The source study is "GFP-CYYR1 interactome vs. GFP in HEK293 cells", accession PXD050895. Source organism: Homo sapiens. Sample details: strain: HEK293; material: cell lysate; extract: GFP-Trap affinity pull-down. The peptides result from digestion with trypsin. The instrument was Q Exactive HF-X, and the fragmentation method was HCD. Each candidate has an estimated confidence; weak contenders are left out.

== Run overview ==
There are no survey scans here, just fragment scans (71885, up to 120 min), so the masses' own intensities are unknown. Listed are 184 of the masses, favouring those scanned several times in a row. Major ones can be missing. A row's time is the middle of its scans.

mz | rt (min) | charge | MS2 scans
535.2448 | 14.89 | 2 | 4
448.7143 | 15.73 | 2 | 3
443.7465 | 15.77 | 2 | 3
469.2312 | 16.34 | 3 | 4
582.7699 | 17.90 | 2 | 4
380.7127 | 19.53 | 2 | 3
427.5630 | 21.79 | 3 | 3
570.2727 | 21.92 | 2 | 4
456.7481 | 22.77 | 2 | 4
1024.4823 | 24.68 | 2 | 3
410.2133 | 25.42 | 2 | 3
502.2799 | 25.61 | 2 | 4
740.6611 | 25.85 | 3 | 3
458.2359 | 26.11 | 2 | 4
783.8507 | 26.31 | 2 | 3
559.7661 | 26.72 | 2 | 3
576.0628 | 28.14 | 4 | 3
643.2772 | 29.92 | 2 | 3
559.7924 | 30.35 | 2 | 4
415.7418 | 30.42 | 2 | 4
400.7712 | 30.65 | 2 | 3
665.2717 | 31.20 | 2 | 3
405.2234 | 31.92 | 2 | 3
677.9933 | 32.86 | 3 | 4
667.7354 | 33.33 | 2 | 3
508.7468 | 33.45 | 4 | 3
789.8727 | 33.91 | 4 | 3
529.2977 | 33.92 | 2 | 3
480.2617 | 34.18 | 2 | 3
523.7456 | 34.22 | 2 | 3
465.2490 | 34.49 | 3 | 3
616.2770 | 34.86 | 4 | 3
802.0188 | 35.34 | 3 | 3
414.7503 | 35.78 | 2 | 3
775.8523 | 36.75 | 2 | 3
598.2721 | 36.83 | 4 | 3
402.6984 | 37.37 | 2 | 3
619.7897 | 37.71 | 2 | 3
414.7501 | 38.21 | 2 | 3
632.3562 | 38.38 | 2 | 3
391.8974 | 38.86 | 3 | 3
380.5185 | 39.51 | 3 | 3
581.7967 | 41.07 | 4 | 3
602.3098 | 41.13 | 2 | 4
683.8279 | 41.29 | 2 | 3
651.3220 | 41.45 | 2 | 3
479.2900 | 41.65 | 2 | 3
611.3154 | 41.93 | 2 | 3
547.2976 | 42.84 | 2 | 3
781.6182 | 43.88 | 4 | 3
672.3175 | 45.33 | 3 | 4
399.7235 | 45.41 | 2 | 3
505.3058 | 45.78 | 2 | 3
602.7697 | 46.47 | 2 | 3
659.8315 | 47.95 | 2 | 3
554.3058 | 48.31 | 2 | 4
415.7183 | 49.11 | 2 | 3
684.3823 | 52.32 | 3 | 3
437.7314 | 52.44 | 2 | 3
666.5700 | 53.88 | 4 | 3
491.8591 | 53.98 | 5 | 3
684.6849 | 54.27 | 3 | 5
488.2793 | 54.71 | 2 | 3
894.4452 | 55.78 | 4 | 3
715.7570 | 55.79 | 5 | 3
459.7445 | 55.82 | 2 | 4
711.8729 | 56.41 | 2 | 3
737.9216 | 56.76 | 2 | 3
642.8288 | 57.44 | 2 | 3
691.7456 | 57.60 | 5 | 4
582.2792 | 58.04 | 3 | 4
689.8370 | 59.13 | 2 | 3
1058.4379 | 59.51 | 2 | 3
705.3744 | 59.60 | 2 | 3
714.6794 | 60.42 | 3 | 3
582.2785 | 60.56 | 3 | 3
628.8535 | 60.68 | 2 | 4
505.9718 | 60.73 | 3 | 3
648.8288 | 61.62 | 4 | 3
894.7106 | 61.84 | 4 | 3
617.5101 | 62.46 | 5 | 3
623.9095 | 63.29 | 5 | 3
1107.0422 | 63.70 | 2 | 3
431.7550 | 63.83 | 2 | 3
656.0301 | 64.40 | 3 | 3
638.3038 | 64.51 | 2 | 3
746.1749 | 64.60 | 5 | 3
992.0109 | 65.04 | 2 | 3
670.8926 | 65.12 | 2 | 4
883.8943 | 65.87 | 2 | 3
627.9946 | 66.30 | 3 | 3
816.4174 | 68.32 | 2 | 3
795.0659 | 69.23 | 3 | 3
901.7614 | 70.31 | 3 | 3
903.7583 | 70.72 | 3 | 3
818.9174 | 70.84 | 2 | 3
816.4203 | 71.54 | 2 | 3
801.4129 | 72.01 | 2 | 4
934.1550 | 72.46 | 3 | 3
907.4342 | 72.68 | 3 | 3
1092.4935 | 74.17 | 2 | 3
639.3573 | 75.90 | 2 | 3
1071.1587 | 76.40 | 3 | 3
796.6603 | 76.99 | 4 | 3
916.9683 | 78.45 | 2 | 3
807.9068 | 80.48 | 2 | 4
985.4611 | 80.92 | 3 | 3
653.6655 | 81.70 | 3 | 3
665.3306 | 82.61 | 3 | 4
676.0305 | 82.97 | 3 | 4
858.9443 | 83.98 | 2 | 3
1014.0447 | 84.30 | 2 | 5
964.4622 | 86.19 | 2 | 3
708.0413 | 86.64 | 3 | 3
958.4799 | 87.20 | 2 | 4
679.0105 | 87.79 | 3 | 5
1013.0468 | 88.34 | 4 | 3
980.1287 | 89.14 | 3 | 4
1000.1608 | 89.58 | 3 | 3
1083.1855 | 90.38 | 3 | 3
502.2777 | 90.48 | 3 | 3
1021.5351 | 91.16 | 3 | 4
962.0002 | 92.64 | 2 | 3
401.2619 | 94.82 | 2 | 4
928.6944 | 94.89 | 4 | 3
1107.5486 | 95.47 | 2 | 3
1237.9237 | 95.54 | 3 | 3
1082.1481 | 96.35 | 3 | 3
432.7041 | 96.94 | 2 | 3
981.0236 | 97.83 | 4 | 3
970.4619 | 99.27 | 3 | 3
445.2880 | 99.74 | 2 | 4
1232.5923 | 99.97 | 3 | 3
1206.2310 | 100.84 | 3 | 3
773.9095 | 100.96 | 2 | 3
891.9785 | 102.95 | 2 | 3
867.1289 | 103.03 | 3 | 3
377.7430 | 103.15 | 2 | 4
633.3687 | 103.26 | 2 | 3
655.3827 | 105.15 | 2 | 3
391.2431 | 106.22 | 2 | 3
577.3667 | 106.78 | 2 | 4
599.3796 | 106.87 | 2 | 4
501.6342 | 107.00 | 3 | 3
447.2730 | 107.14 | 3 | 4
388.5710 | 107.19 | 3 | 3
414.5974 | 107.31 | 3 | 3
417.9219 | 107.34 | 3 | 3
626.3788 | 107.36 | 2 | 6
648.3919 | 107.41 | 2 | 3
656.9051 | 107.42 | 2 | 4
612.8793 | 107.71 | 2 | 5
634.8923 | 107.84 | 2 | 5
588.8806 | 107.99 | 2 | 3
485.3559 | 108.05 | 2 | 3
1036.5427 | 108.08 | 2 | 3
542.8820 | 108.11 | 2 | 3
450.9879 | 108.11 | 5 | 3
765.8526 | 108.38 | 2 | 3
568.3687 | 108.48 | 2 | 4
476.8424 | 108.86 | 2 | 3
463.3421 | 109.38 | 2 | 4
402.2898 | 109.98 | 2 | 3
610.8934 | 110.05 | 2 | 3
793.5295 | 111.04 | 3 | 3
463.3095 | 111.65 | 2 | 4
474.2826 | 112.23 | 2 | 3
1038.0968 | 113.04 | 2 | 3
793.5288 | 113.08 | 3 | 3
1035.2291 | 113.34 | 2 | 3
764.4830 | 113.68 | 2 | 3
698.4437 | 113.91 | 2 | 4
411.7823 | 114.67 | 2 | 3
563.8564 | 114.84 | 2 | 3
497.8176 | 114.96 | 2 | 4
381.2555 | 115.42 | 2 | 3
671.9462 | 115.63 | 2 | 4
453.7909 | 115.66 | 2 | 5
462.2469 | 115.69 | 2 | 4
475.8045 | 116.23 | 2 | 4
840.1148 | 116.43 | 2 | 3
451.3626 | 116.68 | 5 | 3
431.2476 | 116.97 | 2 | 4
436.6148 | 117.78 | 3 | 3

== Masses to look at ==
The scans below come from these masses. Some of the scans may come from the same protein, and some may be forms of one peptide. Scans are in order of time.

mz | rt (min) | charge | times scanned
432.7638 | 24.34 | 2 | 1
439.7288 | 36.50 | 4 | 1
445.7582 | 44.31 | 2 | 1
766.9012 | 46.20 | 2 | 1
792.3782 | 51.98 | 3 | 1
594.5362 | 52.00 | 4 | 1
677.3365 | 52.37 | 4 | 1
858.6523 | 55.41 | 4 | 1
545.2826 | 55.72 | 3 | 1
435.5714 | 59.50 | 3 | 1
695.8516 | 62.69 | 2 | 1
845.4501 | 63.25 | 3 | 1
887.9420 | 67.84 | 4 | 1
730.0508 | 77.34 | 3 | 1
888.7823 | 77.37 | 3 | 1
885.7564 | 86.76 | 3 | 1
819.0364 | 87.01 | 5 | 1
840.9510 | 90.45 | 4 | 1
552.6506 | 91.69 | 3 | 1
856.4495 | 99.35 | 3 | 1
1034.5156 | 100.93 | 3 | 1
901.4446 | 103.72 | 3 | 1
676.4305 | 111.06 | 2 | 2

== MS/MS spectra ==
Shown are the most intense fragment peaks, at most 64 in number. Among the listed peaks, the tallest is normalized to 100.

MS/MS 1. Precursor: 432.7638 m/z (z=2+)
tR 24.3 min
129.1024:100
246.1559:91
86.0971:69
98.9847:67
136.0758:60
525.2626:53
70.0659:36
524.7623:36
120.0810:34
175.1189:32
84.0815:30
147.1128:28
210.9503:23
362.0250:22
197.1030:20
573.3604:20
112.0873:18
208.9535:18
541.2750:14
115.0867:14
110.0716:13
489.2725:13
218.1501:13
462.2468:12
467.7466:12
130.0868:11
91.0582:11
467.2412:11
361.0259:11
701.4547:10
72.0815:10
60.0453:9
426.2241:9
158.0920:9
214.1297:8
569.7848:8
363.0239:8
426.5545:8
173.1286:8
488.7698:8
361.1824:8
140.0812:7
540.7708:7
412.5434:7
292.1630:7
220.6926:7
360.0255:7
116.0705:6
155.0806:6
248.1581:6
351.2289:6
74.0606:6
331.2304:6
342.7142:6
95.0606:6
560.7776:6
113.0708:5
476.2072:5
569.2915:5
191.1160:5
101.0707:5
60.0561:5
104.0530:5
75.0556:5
Sequences that fit:
1. YKELLAK (prob. 98%)
From: Phosphatidylinositol-3,5-bisphosphate 3-phosphatase MTMR2 (MTMR2, Q13614)
Fragment matches:
y1 147.1128
y2 218.1501
y3 331.2304
y5 573.3604
y6 701.4547
y6(2+) 351.2289
b2 292.1630
y1-H2O 129.1024
y1-NH3 130.0868
y6-NH3(2+) 342.7142
Imm-K-NH3 84.0815
Imm-L/I 86.0971
Imm-Y 136.0758

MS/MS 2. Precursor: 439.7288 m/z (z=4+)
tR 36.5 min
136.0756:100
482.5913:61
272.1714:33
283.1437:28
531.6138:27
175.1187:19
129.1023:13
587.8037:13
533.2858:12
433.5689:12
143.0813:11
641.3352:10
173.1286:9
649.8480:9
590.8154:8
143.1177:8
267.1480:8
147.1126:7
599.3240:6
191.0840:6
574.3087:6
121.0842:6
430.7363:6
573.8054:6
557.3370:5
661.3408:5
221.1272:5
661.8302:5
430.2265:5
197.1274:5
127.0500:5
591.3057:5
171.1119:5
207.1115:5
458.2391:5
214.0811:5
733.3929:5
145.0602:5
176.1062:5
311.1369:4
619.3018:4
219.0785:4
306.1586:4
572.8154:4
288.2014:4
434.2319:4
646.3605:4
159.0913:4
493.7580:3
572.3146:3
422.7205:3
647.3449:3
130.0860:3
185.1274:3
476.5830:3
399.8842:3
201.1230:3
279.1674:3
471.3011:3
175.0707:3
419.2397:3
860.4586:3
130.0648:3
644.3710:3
Sequences that fit:
1. YFFTSVSRPGRGEPR (prob. 99%)
From: HLA class I histocompatibility antigen, A alpha chain (HLA-A, P04439)
Fragment matches:
y1 175.1187
y2 272.1714
y4 458.2391
y11(2+) 599.3240
y11(3+) 399.8842
y12(3+) 433.5689
y13(3+) 482.5913
y14(3+) 531.6138
b2 311.1369
y11-NH3(2+) 590.8154
a2 283.1437
Imm-Y 136.0756

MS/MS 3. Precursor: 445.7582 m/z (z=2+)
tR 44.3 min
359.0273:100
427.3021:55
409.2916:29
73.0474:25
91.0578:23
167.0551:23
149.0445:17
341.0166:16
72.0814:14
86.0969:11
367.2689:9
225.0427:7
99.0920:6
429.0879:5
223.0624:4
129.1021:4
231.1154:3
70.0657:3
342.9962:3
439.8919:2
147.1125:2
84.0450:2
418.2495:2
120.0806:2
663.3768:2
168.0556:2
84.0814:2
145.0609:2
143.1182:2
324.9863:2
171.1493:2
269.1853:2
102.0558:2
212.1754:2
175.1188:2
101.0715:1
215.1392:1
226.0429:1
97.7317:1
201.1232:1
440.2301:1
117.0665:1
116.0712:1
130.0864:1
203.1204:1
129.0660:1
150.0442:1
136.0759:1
Sequences that fit:
1. AGVNFAIAK (prob. 90%)
From: SWI/SNF-related matrix-associated actin-dependent regulator of chromatin subfamily A-like protein 1 (SMARCAL1, Q9NZC9)
Fragment matches:
y1 147.1125
y6 663.3768
b2 129.0660
y1-H2O 129.1021
y1-NH3 130.0864
y2-NH3 201.1232
a2 101.0715
Imm-V 72.0814
Imm-K-NH3 84.0814
Imm-L/I 86.0969
Imm-F 120.0806

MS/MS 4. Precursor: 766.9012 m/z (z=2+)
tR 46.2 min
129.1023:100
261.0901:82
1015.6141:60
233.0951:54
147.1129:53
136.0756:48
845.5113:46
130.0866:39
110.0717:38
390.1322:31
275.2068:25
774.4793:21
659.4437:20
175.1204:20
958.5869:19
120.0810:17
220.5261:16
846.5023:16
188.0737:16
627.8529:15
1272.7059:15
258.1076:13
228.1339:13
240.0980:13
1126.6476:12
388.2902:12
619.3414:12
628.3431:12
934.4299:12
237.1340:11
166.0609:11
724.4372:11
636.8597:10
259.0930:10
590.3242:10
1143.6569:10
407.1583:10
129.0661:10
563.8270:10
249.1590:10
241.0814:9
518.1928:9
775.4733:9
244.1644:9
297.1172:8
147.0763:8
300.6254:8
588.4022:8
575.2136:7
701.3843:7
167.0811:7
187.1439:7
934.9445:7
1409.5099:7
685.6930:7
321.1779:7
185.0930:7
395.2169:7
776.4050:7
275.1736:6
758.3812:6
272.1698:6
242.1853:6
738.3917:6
Sequences that fit:
1. MEEQGLADASLLKK (prob. 99%)
From: Ataxin-10 (ATXN10, Q9UBB4)
Fragment matches:
y1 147.1129
y2 275.2068
y3 388.2902
y5 588.4022
y6 659.4437
y7 774.4793
y8 845.5113
y9 958.5869
y10 1015.6141
y11 1143.6569
y12 1272.7059
y12(2+) 636.8597
y13(2+) 701.3843
b2 261.0901
b3 390.1322
b4 518.1928
b5 575.2136
y1-H2O 129.1023
y1-NH3 130.0866
y11-NH3 1126.6476
y11-NH3(2+) 563.8270
y12-H2O(2+) 627.8529
y12-NH3(2+) 628.3431
a2 233.0951
prec-NH3(2+) 758.3812
EQ-H2O internal 240.0980
EE-H2O internal 241.0814
LK internal 242.1853
EQ internal 258.1076
EE internal 259.0930

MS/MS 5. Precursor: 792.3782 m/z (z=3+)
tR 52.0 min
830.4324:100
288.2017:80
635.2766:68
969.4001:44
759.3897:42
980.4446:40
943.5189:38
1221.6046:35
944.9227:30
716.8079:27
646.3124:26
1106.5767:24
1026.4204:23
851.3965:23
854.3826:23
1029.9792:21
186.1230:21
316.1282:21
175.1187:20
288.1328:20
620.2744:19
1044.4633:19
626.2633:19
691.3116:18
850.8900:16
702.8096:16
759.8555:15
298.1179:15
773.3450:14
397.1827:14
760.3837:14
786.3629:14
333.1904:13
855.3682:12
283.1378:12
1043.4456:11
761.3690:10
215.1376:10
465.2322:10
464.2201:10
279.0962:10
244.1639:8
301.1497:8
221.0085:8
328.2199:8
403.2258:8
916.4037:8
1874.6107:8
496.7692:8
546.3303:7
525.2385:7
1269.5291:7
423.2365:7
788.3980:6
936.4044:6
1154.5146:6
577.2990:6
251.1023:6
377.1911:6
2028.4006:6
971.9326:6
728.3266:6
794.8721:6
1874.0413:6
Sequences that fit:
1. GYRQDAYDGKDYIALNEDLR (prob. 99%)
From: HLA class I histocompatibility antigen, A alpha chain (HLA-A, P04439)
Fragment matches:
y1 175.1187
y2 288.2017
y3 403.2258
y5 646.3124
y6 759.3897
y7 830.4324
y8 943.5189
y9 1106.5767
y10 1221.6046
y13(2+) 761.3690
b3 377.1911
b5 620.2744
b6 691.3116
b8 969.4001
b9 1026.4204
b10 1154.5146
b11(2+) 635.2766
b12(2+) 716.8079
b13(2+) 773.3450
b18(2+) 1044.4633
b11-H2O(2+) 626.2633
GK internal 186.1230
YD-CO internal 251.1023
YD internal 279.0962
DGK internal 301.1497

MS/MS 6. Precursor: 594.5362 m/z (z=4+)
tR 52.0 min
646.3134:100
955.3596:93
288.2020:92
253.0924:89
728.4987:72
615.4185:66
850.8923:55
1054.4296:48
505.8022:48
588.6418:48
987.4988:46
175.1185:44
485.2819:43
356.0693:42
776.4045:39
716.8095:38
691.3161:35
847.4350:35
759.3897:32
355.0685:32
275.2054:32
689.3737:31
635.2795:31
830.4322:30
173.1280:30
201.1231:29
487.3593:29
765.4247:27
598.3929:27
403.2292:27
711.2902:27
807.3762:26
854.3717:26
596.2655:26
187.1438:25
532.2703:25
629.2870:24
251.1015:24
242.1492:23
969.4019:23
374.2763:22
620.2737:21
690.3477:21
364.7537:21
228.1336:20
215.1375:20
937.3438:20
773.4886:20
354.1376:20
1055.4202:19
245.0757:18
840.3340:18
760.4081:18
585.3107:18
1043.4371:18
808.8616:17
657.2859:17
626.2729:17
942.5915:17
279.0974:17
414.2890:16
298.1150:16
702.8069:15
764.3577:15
The same neutral mass as scan 5, at another charge and at about the same time. The peaks in common include that scan's b11(2+), b12(2+), y1, y2, y3, y5, y6 and y7.
Sequences that fit:
1. GYRQDAYDGKDYIALNEDLR (prob. 99%)
From: HLA class I histocompatibility antigen, A alpha chain (HLA-A, P04439)
Fragment matches:
y1 175.1185
y2 288.2020
y3 403.2292
y4 532.2703
y5 646.3134
y6 759.3897
y7 830.4322
b5 620.2737
b6 691.3161
b7 854.3717
b8 969.4019
b11(2+) 635.2795
b12(2+) 716.8095
b14(2+) 808.8616
y5-NH3 629.2870
b11-H2O(2+) 626.2729
Looks chimeric with: DHTLEDEDVIQIVKK/3 at m/z 594.65, with b2 253.0924, y2 275.2054, b3 354.1376, y3 374.2763, y4 487.3593, b5 596.2655, y5 615.4185, b6 711.2902, y6 728.4987, b7 840.3340, y8 942.5915, b8 955.3596, b9 1054.4296

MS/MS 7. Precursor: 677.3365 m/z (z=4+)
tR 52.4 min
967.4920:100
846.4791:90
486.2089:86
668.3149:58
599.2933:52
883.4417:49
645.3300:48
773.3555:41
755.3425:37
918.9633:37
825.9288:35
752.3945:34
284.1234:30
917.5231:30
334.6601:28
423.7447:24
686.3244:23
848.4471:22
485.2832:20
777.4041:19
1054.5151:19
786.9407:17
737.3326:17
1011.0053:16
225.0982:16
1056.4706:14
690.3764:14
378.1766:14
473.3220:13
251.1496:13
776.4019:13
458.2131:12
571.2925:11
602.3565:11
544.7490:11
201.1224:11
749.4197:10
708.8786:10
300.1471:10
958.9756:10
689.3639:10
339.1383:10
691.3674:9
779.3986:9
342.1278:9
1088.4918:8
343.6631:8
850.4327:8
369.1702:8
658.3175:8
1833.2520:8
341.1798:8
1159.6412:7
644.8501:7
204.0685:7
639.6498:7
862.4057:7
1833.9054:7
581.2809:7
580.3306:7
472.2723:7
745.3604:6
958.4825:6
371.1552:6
Sequences that fit:
1. HSGGFLSSPADFSQENKAPFEAVKR (prob. 99%)
From: Lysine-specific demethylase 3B (KDM3B, Q7LBC6)
Fragment matches:
y4 473.3220
y5 602.3565
y6 749.4197
y7 846.4791
y7(2+) 423.7447
y8 917.5231
y10 1159.6412
y10(2+) 580.3306
y11(2+) 644.8501
y12(2+) 708.8786
y13(2+) 752.3945
y14(2+) 825.9288
y15(2+) 883.4417
y16(2+) 918.9633
y17(2+) 967.4920
y17(3+) 645.3300
y18(2+) 1011.0053
y19(2+) 1054.5151
b2 225.0982
b4 339.1383
b5 486.2089
b6 599.2933
b6(2+) 300.1471
b7 686.3244
b7(2+) 343.6631
b8 773.3555
b11 1056.4706
y17-H2O(2+) 958.4825
y17-NH3(2+) 958.9756
b6-H2O 581.2809
b7-H2O 668.3149
b7-H2O(2+) 334.6601
b8-H2O 755.3425
b8-H2O(2+) 378.1766
a5 458.2131
a6 571.2925
a8 745.3604
LS internal 201.1224
PAD internal 284.1234
SPAD internal 371.1552

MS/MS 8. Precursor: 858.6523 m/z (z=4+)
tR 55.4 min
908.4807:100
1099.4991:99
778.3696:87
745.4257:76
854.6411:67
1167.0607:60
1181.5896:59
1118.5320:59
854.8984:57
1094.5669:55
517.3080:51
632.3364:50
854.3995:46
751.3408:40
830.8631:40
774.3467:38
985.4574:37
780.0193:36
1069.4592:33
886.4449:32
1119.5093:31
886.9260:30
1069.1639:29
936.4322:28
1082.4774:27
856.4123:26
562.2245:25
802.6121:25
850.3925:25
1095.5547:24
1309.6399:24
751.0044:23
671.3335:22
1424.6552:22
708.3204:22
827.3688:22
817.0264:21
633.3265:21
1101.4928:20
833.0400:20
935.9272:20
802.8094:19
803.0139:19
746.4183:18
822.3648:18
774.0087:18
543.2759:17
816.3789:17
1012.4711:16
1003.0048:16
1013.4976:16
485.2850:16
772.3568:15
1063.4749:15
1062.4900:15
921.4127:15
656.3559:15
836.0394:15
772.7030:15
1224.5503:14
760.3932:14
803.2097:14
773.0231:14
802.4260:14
Sequences that fit:
1. KVGEEQGQENPPDHDPIHDQSWYLDQTLR (prob. 99%)
From: Lysine-specific demethylase 3B (KDM3B, Q7LBC6)
Fragment matches:
y4 517.3080
y5 632.3364
y6 745.4257
y7 908.4807
y8 1094.5669
y9 1181.5896
y10 1309.6399
y11 1424.6552
y14(2+) 886.4449
y16(2+) 1012.4711
y18(2+) 1118.5320
y19(2+) 1167.0607
y19(3+) 778.3696
y20(3+) 816.3789
b5 543.2759
b6 671.3335
b8 856.4123
b9 985.4574
b10 1099.4991
b15(2+) 830.8631
b17(2+) 935.9272
b19(3+) 708.3204
b20(3+) 751.0044
b21(3+) 780.0193
y12-H2O(2+) 772.3568
b10-NH3 1082.4774
b15-NH3(2+) 822.3648
prec-NH3(4+) 854.3995
PPDHD internal 562.2245
b20(3+) 13C 751.3408
b17(2+) 13C 936.4322

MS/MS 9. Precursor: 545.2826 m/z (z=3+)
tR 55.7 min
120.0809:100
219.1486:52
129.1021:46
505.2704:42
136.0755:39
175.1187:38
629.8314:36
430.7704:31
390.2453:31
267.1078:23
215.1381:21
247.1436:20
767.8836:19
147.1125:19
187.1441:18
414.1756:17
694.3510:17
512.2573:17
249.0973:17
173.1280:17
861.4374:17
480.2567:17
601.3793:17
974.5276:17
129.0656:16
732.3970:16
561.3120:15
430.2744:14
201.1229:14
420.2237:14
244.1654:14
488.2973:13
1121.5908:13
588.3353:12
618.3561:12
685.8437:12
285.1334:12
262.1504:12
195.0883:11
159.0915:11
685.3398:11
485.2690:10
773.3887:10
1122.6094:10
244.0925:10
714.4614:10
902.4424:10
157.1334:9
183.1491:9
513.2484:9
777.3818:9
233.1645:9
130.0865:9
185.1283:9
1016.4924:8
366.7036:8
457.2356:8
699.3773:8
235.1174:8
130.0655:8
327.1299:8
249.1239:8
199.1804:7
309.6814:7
Sequences that fit:
1. VFEHFLENLDKSR (prob. 99%)
From: DNA primase small subunit (PRIM1, P49642)
Fragment matches:
y1 175.1187
y2 262.1504
y3 390.2453
y4 505.2704
y5 618.3561
y5(2+) 309.6814
y6 732.3970
y6(2+) 366.7036
y7 861.4374
y8 974.5276
y9 1121.5908
y10(2+) 629.8314
y10(3+) 420.2237
y11(2+) 694.3510
y12(2+) 767.8836
y12(3+) 512.2573
b2 247.1436
b4 513.2484
b6 773.3887
b7 902.4424
b8 1016.4924
y11-H2O(2+) 685.3398
y11-NH3(2+) 685.8437
a2 219.1486
EN internal 244.0925
EH-H2O internal 249.0973
EH internal 267.1078
HF internal 285.1334
FEH internal 414.1756
Imm-F 120.0809

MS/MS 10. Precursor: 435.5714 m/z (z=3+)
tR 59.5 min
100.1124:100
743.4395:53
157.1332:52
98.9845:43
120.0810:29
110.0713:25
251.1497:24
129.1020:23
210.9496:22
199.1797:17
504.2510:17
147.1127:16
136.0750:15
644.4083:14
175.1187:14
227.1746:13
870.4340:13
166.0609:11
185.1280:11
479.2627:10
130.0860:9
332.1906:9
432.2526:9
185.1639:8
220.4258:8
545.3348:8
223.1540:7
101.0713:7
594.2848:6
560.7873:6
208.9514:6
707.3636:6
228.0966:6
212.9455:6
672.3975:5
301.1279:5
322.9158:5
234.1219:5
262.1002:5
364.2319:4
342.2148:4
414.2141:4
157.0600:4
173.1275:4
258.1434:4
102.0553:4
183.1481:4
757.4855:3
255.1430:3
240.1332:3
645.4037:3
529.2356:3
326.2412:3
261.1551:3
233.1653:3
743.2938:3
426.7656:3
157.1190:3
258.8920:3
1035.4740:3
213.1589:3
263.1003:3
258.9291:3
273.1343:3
Sequences that fit:
1. ALLHYLDFGQK (prob. 99%)
From: Probable ATP-dependent RNA helicase DHX34 (DHX34, Q14147)
Fragment matches:
y1 147.1127
y3 332.1906
y4 479.2627
y4(2+) 240.1332
y5 594.2848
y6 707.3636
y7 870.4340
y8(2+) 504.2510
y9(2+) 560.7873
b2 185.1280
y1-H2O 129.1020
y1-NH3 130.0860
y2-NH3 258.1434
a2 157.1332
LLH internal 364.2319
LHY internal 414.2141
HYLD internal 529.2356
Imm-Q 101.0713
Imm-H 110.0713
Imm-F 120.0810
Imm-Y 136.0750

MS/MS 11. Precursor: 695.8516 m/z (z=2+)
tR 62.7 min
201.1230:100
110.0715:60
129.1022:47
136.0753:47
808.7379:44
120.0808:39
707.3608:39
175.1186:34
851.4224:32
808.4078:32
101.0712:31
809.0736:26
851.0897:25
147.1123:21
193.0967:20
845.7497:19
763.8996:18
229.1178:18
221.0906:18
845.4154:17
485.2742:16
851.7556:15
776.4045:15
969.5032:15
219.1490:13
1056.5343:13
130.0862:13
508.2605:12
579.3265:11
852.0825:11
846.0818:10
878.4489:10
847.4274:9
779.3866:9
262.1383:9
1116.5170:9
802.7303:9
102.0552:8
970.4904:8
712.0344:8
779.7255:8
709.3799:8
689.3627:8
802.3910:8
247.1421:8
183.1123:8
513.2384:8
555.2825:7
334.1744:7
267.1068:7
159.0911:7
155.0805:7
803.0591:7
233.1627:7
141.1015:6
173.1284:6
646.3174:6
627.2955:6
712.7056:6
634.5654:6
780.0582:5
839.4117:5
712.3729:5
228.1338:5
Against scan 9, the neutral mass is about 243.14 Da lighter. Recurring here: scan 9's b2 and b4. Shifted by that mass, divided by the ion's charge: scan 9's y3 to 147.1123 (y1 here), y4 to 262.1383 (y2 here), y9 to 878.4489 (y7 here), y10(2+) to 508.2605 (y8(2+) here), y12(2+) to 646.3174 (y10(2+) here).
Sequences that fit:
1. VFEHFLENLDK (prob. 99%)
From: DNA primase small subunit (PRIM1, P49642)
Fragment matches:
y1 147.1123
y2 262.1383
y7 878.4489
y8(2+) 508.2605
y10(2+) 646.3174
b2 247.1421
b4 513.2384
y1-H2O 129.1022
y1-NH3 130.0862
a2 219.1490
Imm-E 102.0552
Imm-H 110.0715
Imm-F 120.0808

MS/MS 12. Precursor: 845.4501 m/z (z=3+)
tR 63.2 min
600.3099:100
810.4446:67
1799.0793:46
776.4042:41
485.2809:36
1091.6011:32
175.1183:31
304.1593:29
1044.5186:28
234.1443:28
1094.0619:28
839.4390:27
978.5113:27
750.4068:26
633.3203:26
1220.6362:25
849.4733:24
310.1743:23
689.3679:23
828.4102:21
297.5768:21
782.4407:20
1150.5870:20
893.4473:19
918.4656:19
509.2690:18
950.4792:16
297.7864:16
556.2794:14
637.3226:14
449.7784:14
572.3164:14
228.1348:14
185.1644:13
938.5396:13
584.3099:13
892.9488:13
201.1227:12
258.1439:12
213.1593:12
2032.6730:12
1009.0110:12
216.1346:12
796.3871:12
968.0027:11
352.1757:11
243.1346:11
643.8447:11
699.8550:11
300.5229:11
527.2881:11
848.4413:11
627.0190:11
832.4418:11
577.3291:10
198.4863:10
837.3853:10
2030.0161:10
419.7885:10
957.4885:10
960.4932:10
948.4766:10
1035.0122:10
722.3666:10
Sequences that fit:
1. NRETVPIKDNFELEVLQAQYK (prob. 99%)
From: ATR-interacting protein (ATRIP, Q8WXE1)
Fragment matches:
y2 310.1743
y4 509.2690
y5 637.3226
y6 750.4068
y7 849.4733
y8 978.5113
y9 1091.6011
y10 1220.6362
y16(2+) 968.0027
b5 600.3099
b7 810.4446
b8 938.5396
b9(2+) 527.2881
b10(2+) 584.3099
b12(2+) 722.3666
b15(2+) 892.9488
y7-NH3 832.4418
y8-H2O 960.4932
y17-NH3(2+) 1009.0110
b10-NH3 1150.5870
prec-H2O(3+) 839.4390
b15(2+) 13C 893.4473

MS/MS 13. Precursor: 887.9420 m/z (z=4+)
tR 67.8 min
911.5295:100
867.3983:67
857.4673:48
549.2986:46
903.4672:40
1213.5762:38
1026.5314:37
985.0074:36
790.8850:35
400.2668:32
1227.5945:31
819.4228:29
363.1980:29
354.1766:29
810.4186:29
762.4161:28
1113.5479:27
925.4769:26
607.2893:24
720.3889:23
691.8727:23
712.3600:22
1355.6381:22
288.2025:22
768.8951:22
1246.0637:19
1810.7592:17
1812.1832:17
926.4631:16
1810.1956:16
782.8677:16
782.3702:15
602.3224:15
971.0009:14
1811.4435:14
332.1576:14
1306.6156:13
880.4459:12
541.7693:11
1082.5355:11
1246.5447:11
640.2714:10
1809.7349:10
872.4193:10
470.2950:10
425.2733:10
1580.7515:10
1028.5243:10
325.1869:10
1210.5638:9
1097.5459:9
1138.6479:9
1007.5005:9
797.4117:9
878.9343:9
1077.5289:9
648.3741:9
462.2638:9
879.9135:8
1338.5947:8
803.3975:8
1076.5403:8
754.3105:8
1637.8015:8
Sequences that fit:
1. VNPSDRYHLMPIITPAYPQQNSTYNVSVSTR (prob. 99%)
From: Poly(A) polymerase alpha (PAPOLA, P51003)
Fragment matches:
y3 363.1980
y4 462.2638
y5 549.2986
y6 648.3741
y7 762.4161
y8 925.4769
y9 1026.5314
y10 1113.5479
y11 1227.5945
y12 1355.6381
y14 1580.7515
y14(2+) 790.8850
y15(2+) 872.4193
b9 1082.5355
b9(2+) 541.7693
b10 1213.5762
b10(2+) 607.2893
b12(2+) 712.3600
b13(2+) 768.8951
b14(2+) 819.4228
b16(2+) 903.4672
b17(2+) 985.0074
b19(2+) 1097.5459
y11-NH3 1210.5638
y14-NH3(2+) 782.3702
b14-H2O(2+) 810.4186
PAY internal 332.1576
PQQ internal 354.1766
PIIT internal 425.2733
y14-NH3(2+) 13C 782.8677

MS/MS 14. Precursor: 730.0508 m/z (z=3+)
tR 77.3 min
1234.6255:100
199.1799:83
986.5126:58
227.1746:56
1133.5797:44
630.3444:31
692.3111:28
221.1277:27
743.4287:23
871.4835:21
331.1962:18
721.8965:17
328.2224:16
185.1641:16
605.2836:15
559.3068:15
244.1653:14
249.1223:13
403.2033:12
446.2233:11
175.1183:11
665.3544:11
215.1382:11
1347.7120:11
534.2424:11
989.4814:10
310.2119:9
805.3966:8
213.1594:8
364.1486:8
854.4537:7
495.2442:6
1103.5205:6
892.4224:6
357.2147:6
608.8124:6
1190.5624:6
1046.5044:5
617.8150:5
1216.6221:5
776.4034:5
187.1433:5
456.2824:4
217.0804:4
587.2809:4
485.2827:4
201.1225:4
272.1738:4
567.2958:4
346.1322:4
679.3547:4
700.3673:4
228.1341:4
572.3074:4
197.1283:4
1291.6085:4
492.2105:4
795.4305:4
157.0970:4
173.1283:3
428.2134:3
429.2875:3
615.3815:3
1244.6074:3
Sequences that fit:
1. LVSGVLGSALTSGGPSLSAMGNGR (prob. 99%)
From: Lysine-specific demethylase 3B (KDM3B, Q7LBC6)
Fragment matches:
y1 175.1183
y4 403.2033
y5 534.2424
y6 605.2836
y7 692.3111
y8 805.3966
y9 892.4224
y10 989.4814
y10(2+) 495.2442
y11 1046.5044
y12 1103.5205
y13 1190.5624
y14 1291.6085
b2 213.1594
b4 357.2147
b5 456.2824
a2 185.1641

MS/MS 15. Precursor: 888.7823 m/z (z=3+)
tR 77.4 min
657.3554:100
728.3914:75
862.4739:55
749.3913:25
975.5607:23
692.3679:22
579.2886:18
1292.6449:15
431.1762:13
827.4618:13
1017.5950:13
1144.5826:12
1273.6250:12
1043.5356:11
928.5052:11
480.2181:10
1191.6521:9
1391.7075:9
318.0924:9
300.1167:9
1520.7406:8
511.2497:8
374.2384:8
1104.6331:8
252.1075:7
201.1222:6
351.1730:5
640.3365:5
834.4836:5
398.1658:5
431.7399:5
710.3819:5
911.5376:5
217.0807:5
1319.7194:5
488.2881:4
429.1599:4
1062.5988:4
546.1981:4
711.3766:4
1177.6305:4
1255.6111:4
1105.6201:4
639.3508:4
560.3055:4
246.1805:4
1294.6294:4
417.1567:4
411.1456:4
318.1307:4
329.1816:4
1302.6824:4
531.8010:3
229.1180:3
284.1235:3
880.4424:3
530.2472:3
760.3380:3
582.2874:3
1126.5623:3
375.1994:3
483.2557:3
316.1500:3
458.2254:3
Sequences that fit:
1. HNVEVLGILSDDVETDTVAPGENLK (prob. 99%)
From: Eukaryotic peptide chain release factor GTP-binding subunit ERF3A (GSPT1, P15170)
Fragment matches:
y3 374.2384
y5 560.3055
y6 657.3554
y6(2+) 329.1816
y7 728.3914
y8 827.4618
y9 928.5052
y10 1043.5356
y11 1144.5826
y12 1273.6250
b2 252.1075
b3 351.1730
b4 480.2181
b5 579.2886
b6 692.3679
b7 749.3913
b7(2+) 375.1994
b8 862.4739
b8(2+) 431.7399
b9 975.5607
b9(2+) 488.2881
b10 1062.5988
b10(2+) 531.8010
b11 1177.6305
b12 1292.6449
b13 1391.7075
b14 1520.7406
y6-H2O 639.3508
y6-NH3 640.3365
y7-H2O 710.3819
y7-NH3 711.3766
y11-H2O 1126.5623
y12-H2O 1255.6111
a8 834.4836
LS internal 201.1222
TD internal 217.0807
VE internal 229.1180
PGE internal 284.1235
TDT-H2O internal 300.1167
LSD internal 316.1500
SDD internal 318.0924
TDT internal 318.1307
PGEN internal 398.1658
LSDD internal 431.1762
PGENL internal 511.2497
Looks chimeric with: LGSAEQSSPDLSFLVVK/2 at m/z 888.97, with y2 246.1805, b5 458.2254, y9 1017.5950, y10 1104.6331, y11 1191.6521, y12 1319.7194

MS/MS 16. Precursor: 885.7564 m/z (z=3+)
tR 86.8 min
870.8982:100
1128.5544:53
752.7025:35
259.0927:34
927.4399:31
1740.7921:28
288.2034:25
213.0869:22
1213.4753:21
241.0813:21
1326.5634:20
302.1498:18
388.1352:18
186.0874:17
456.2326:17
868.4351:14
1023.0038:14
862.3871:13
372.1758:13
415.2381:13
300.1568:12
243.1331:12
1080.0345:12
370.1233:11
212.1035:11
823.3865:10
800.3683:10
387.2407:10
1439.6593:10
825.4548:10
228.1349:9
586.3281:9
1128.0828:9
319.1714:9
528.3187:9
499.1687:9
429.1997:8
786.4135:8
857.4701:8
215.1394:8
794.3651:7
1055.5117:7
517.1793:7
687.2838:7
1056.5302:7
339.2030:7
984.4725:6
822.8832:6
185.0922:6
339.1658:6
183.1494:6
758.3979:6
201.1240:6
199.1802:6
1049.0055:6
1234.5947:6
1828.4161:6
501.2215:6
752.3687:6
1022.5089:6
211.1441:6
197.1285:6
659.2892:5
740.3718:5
Sequences that fit:
1. GIEEEEILPGFILCDPNNLCHSGR (prob. 90%)
From: Eukaryotic peptide chain release factor GTP-binding subunit ERF3A (GSPT1, P15170)
Fragment matches:
y3 319.1714
y4 456.2326
y15(2+) 823.3865
b3 300.1568
b4 429.1997
b6 687.2838
b7 800.3683
y3-NH3 302.1498
a6 659.2892

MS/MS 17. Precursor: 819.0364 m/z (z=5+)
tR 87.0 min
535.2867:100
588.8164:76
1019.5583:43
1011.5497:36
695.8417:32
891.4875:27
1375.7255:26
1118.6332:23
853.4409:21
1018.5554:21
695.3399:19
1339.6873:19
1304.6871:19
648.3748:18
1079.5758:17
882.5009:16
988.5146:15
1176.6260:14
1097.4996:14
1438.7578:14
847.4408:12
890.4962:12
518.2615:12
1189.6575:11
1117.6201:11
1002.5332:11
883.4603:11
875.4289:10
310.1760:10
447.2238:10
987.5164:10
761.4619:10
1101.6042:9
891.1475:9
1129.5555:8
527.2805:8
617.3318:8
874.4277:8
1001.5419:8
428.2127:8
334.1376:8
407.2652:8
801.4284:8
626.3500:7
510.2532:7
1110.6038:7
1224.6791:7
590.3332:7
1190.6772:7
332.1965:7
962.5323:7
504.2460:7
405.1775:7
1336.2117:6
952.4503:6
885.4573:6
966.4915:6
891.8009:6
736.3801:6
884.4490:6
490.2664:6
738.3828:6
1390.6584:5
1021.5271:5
Sequences that fit:
1. TEGSSLRDLLHSGPGKLPQTPLDTGIPFPPVFSTSSAGVK (prob. 60%)
From: Lysine-specific demethylase 3B (KDM3B, Q7LBC6), if the peptide is right
Fragment matches:
y8 736.3801
y9 883.4603
y11 1079.5758
y12 1176.6260
y12(2+) 588.8164
b19(2+) 987.5164
b25(3+) 853.4409
b26(2+) 1336.2117
b26(3+) 891.1475
b27-H2O(2+) 1375.7255
b26(3+) 13C 891.4875
Looks chimeric with: M[Oxidation]KEIAEAYLGYPVTNAVITVPAYFNDSQR/4 at m/z 819.91, with b3 405.1775, b4 518.2615, b8 952.4503, y9 1097.4996

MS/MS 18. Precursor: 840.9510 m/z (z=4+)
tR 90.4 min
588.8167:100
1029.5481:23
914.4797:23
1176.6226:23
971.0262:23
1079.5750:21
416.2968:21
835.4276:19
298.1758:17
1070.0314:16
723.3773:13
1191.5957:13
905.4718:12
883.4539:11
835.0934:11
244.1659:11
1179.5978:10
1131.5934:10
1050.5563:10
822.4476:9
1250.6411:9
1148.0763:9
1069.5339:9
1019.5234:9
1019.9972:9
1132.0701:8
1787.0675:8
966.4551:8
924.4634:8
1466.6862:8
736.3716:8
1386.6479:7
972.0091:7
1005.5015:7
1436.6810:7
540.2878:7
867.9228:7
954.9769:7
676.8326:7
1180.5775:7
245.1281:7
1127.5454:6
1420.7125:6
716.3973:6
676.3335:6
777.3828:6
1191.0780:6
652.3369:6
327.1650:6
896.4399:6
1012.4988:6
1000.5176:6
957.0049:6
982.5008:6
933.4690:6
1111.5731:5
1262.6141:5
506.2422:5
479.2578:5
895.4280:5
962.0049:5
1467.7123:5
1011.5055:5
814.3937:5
Sequences that fit:
1. DLLHSGPGKLPQTPLDTGIPFPPVFSTSSAGVK (prob. 90%)
From: Lysine-specific demethylase 3B (KDM3B, Q7LBC6)
Fragment matches:
y8 736.3716
y9 883.4539
y10 982.5008
y11 1079.5750
y11(2+) 540.2878
y12 1176.6226
y12(2+) 588.8167
b4 479.2578
b8 777.3828
b9 905.4718
b18(2+) 914.4797
b19(2+) 971.0262
y20-NH3(2+) 1000.5176
y21-H2O(2+) 1050.5563
b19-H2O(2+) 962.0049
PQT internal 327.1650
Looks chimeric with: ITSEAEDLVANFFPK/2 at m/z 840.93, with y2 244.1659, y6 723.3773, y7 822.4476, y10 1179.5978, y11 1250.6411

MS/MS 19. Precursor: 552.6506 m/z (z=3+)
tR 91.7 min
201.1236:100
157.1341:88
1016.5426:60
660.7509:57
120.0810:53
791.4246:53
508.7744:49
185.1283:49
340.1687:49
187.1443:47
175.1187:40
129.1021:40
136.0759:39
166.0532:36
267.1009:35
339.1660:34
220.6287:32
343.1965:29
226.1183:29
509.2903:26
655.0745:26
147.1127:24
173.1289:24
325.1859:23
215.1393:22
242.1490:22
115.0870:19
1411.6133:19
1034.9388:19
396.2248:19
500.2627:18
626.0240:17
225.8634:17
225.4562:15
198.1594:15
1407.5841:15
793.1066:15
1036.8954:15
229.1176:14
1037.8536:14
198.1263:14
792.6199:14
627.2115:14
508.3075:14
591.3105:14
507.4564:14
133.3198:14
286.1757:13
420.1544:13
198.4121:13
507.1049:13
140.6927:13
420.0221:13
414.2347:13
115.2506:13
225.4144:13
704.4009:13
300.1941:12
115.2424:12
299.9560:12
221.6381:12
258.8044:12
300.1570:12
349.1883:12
Sequences that fit:
1. AITIAGIPQSIIECVK (prob. 99%)
From: Poly(rC)-binding protein 2 (PCBP2, Q15366)
Fragment matches:
y1 147.1127
y3 349.1883
y5 591.3105
y6 704.4009
y7 791.4246
y9 1016.5426
y9(2+) 508.7744
b2 185.1283
b3 286.1757
y1-H2O 129.1021
y9-NH3(2+) 500.2627
a2 157.1341
IAG internal 242.1490
TIAG internal 343.1965
GIPQ internal 396.2248

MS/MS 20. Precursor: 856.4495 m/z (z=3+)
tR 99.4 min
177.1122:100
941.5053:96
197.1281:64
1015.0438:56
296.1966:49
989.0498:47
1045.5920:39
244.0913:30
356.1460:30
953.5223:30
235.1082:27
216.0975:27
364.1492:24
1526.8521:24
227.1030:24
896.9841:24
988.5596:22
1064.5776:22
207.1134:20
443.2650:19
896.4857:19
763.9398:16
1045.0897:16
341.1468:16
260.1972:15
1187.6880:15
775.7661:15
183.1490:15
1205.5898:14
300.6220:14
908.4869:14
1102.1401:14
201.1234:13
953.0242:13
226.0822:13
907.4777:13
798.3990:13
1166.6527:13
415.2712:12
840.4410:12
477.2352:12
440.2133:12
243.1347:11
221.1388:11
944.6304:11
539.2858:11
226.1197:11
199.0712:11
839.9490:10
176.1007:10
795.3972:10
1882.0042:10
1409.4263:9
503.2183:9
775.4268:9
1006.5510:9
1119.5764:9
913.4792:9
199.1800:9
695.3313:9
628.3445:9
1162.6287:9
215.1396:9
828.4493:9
Sequences that fit:
1. NEPVVFPEEPEISEELKDLILK (prob. 90%)
From: Calcium/calmodulin-dependent protein kinase kinase 1 (CAMKK1, Q8N5S9)
Fragment matches:
y2 260.1972
y10 1187.6880
y13 1526.8521
y13(2+) 763.9398
y14(2+) 828.4493
y16 1882.0042
y16(2+) 941.5053
y17(2+) 1015.0438
y18(2+) 1064.5776
y20(2+) 1162.6287
y20(3+) 775.4268
b2 244.0913
b3 341.1468
b4 440.2133
b5 539.2858
b2-H2O 226.0822
a2 216.0975
PVV internal 296.1966
PEE internal 356.1460
PVVF internal 443.2650
y20(3+) 13C 775.7661

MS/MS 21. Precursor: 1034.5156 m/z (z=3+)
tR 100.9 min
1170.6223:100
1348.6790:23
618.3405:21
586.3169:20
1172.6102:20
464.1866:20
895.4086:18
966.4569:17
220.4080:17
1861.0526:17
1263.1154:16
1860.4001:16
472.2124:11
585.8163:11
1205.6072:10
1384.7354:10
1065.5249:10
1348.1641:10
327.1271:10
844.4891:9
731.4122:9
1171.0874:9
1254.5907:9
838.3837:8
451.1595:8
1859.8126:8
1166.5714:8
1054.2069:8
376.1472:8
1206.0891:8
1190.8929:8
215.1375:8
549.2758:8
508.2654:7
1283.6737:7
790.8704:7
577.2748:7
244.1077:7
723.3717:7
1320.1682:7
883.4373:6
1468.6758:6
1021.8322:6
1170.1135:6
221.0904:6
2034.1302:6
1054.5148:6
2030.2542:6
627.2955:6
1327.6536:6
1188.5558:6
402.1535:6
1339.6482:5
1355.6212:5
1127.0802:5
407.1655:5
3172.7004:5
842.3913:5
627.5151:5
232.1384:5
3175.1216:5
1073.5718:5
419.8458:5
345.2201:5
Sequences that fit:
1. GYWGLDASAQTTSHELTIPNDLIGCIIGR (prob. 90%)
From: Poly(rC)-binding protein 2 (PCBP2, Q15366)
Fragment matches:
y2 232.1384
y3 345.2201
y6 618.3405
y7 731.4122
y8 844.4891
y10 1073.5718
y11 1170.6223
y11(2+) 585.8163
y13 1384.7354
y22(2+) 1170.1135
y23(2+) 1205.6072
y24(2+) 1263.1154
y26(2+) 1348.1641
b2 221.0904
b3 407.1655
b4 464.1866
b5 577.2748
b18(2+) 966.4569
y24-NH3(2+) 1254.5907
y26-NH3(2+) 1339.6482
a5 549.2758
PND internal 327.1271
WGLD internal 472.2124

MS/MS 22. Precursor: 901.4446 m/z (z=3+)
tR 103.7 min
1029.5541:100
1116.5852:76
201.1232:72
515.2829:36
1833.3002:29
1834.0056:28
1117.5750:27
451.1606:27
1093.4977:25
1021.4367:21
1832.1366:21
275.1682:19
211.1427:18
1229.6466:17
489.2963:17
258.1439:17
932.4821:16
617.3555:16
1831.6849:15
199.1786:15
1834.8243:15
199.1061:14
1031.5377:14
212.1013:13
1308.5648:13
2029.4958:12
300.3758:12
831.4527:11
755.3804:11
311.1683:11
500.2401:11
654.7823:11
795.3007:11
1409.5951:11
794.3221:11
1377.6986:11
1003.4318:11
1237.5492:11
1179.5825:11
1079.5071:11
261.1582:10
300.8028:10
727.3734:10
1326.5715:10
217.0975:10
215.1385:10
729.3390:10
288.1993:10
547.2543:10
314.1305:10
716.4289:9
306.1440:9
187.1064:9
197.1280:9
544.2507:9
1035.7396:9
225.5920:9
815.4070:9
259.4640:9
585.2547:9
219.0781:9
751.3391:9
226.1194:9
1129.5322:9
Sequences that fit:
1. TVVDESENFFSAFLSPTDVQTIQK (prob. 90%)
From: TATA element modulatory factor (TMF1, P82094)
Fragment matches:
y2 275.1682
y4 489.2963
y5 617.3555
y6 716.4289
y7 831.4527
y8 932.4821
y9 1029.5541
y9(2+) 515.2829
y10 1116.5852
y11 1229.6466
b2 201.1232
b5 544.2507
b9 1021.4367
b12 1326.5715
y2-NH3 258.1439
b9-H2O 1003.4318
b11-H2O 1237.5492
b12-H2O 1308.5648
TI-H2O internal 197.1280
PT internal 199.1061
TI internal 215.1385
FL internal 261.1582
FSA internal 306.1440
PTD internal 314.1305

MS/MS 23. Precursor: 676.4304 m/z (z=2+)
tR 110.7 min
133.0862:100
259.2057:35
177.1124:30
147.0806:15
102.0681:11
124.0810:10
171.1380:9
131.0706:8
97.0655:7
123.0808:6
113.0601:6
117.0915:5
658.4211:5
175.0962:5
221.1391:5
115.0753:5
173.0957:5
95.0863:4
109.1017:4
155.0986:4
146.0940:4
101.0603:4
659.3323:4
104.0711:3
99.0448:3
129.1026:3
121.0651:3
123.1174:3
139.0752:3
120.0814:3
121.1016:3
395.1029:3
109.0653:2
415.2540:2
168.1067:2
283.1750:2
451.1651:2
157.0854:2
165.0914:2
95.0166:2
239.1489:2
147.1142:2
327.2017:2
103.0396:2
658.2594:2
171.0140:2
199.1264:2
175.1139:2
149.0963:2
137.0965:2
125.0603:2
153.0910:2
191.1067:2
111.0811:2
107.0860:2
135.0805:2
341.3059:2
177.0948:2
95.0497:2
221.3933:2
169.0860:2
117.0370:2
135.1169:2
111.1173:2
Sequences that fit: no peptide assigned

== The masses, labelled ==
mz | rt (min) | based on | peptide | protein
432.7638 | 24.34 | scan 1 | YKELLAK | MTMR2
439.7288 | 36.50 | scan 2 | YFFTSVSRPGRGEPR | HLA-A
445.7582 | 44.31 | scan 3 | AGVNFAIAK | SMARCAL1
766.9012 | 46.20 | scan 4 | MEEQGLADASLLKK | ATXN10
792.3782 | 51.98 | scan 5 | GYRQDAYDGKDYIALNEDLR | HLA-A
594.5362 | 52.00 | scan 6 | GYRQDAYDGKDYIALNEDLR | HLA-A
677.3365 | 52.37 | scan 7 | HSGGFLSSPADFSQENKAPFEAVKR | KDM3B
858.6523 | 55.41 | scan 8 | KVGEEQGQENPPDHDPIHDQSWYLDQTLR | KDM3B
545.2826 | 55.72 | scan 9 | VFEHFLENLDKSR | PRIM1
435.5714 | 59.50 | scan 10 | ALLHYLDFGQK | DHX34
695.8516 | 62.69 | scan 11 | VFEHFLENLDK | PRIM1
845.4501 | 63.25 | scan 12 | NRETVPIKDNFELEVLQAQYK | ATRIP
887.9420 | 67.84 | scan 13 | VNPSDRYHLMPIITPAYPQQNSTYNVSVSTR | PAPOLA
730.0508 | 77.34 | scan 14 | LVSGVLGSALTSGGPSLSAMGNGR | KDM3B
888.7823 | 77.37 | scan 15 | HNVEVLGILSDDVETDTVAPGENLK | GSPT1
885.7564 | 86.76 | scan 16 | GIEEEEILPGFILCDPNNLCHSGR | GSPT1
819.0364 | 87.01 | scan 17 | TEGSSLRDLLHSGPGKLPQTPLDTGIPFPPVFSTSSAGVK (uncertain) | KDM3B, if the peptide is right
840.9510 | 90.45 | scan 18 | DLLHSGPGKLPQTPLDTGIPFPPVFSTSSAGVK | KDM3B
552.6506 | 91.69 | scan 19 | AITIAGIPQSIIECVK | PCBP2
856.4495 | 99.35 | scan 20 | NEPVVFPEEPEISEELKDLILK | CAMKK1
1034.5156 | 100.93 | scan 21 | GYWGLDASAQTTSHELTIPNDLIGCIIGR | PCBP2
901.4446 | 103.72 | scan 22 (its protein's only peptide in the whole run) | TVVDESENFFSAFLSPTDVQTIQK | TMF1 (rests on one peptide)
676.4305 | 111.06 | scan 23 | not assigned | -

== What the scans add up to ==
- Scans 2, 5 and 6: 2 peptides of HLA class I histocompatibility antigen, A alpha chain (HLA-A, P04439). These scans cover residues 31-45 and 136-155 of its 365 residues.
- Scans 7, 8, 14 and 18: 4 peptides of Lysine-specific demethylase 3B (KDM3B, Q7LBC6). These scans cover residues 701-724, 772-796, 1295-1327 and 1631-1659 of its 1761 residues. Scan 17 may belong here too.
- Scans 9 and 11: 2 peptides of DNA primase small subunit (PRIM1, P49642). These scans cover residues 394-406 of its 420 residues.
- Scans 15 and 16: 2 peptides of Eukaryotic peptide chain release factor GTP-binding subunit ERF3A (GSPT1, P15170). These scans cover residues 339-363 and 368-391 of its 499 residues.
- Scans 19 and 21: 2 peptides of Poly(rC)-binding protein 2 (PCBP2, Q15366). These scans cover residues 145-160 and 277-305 of its 365 residues.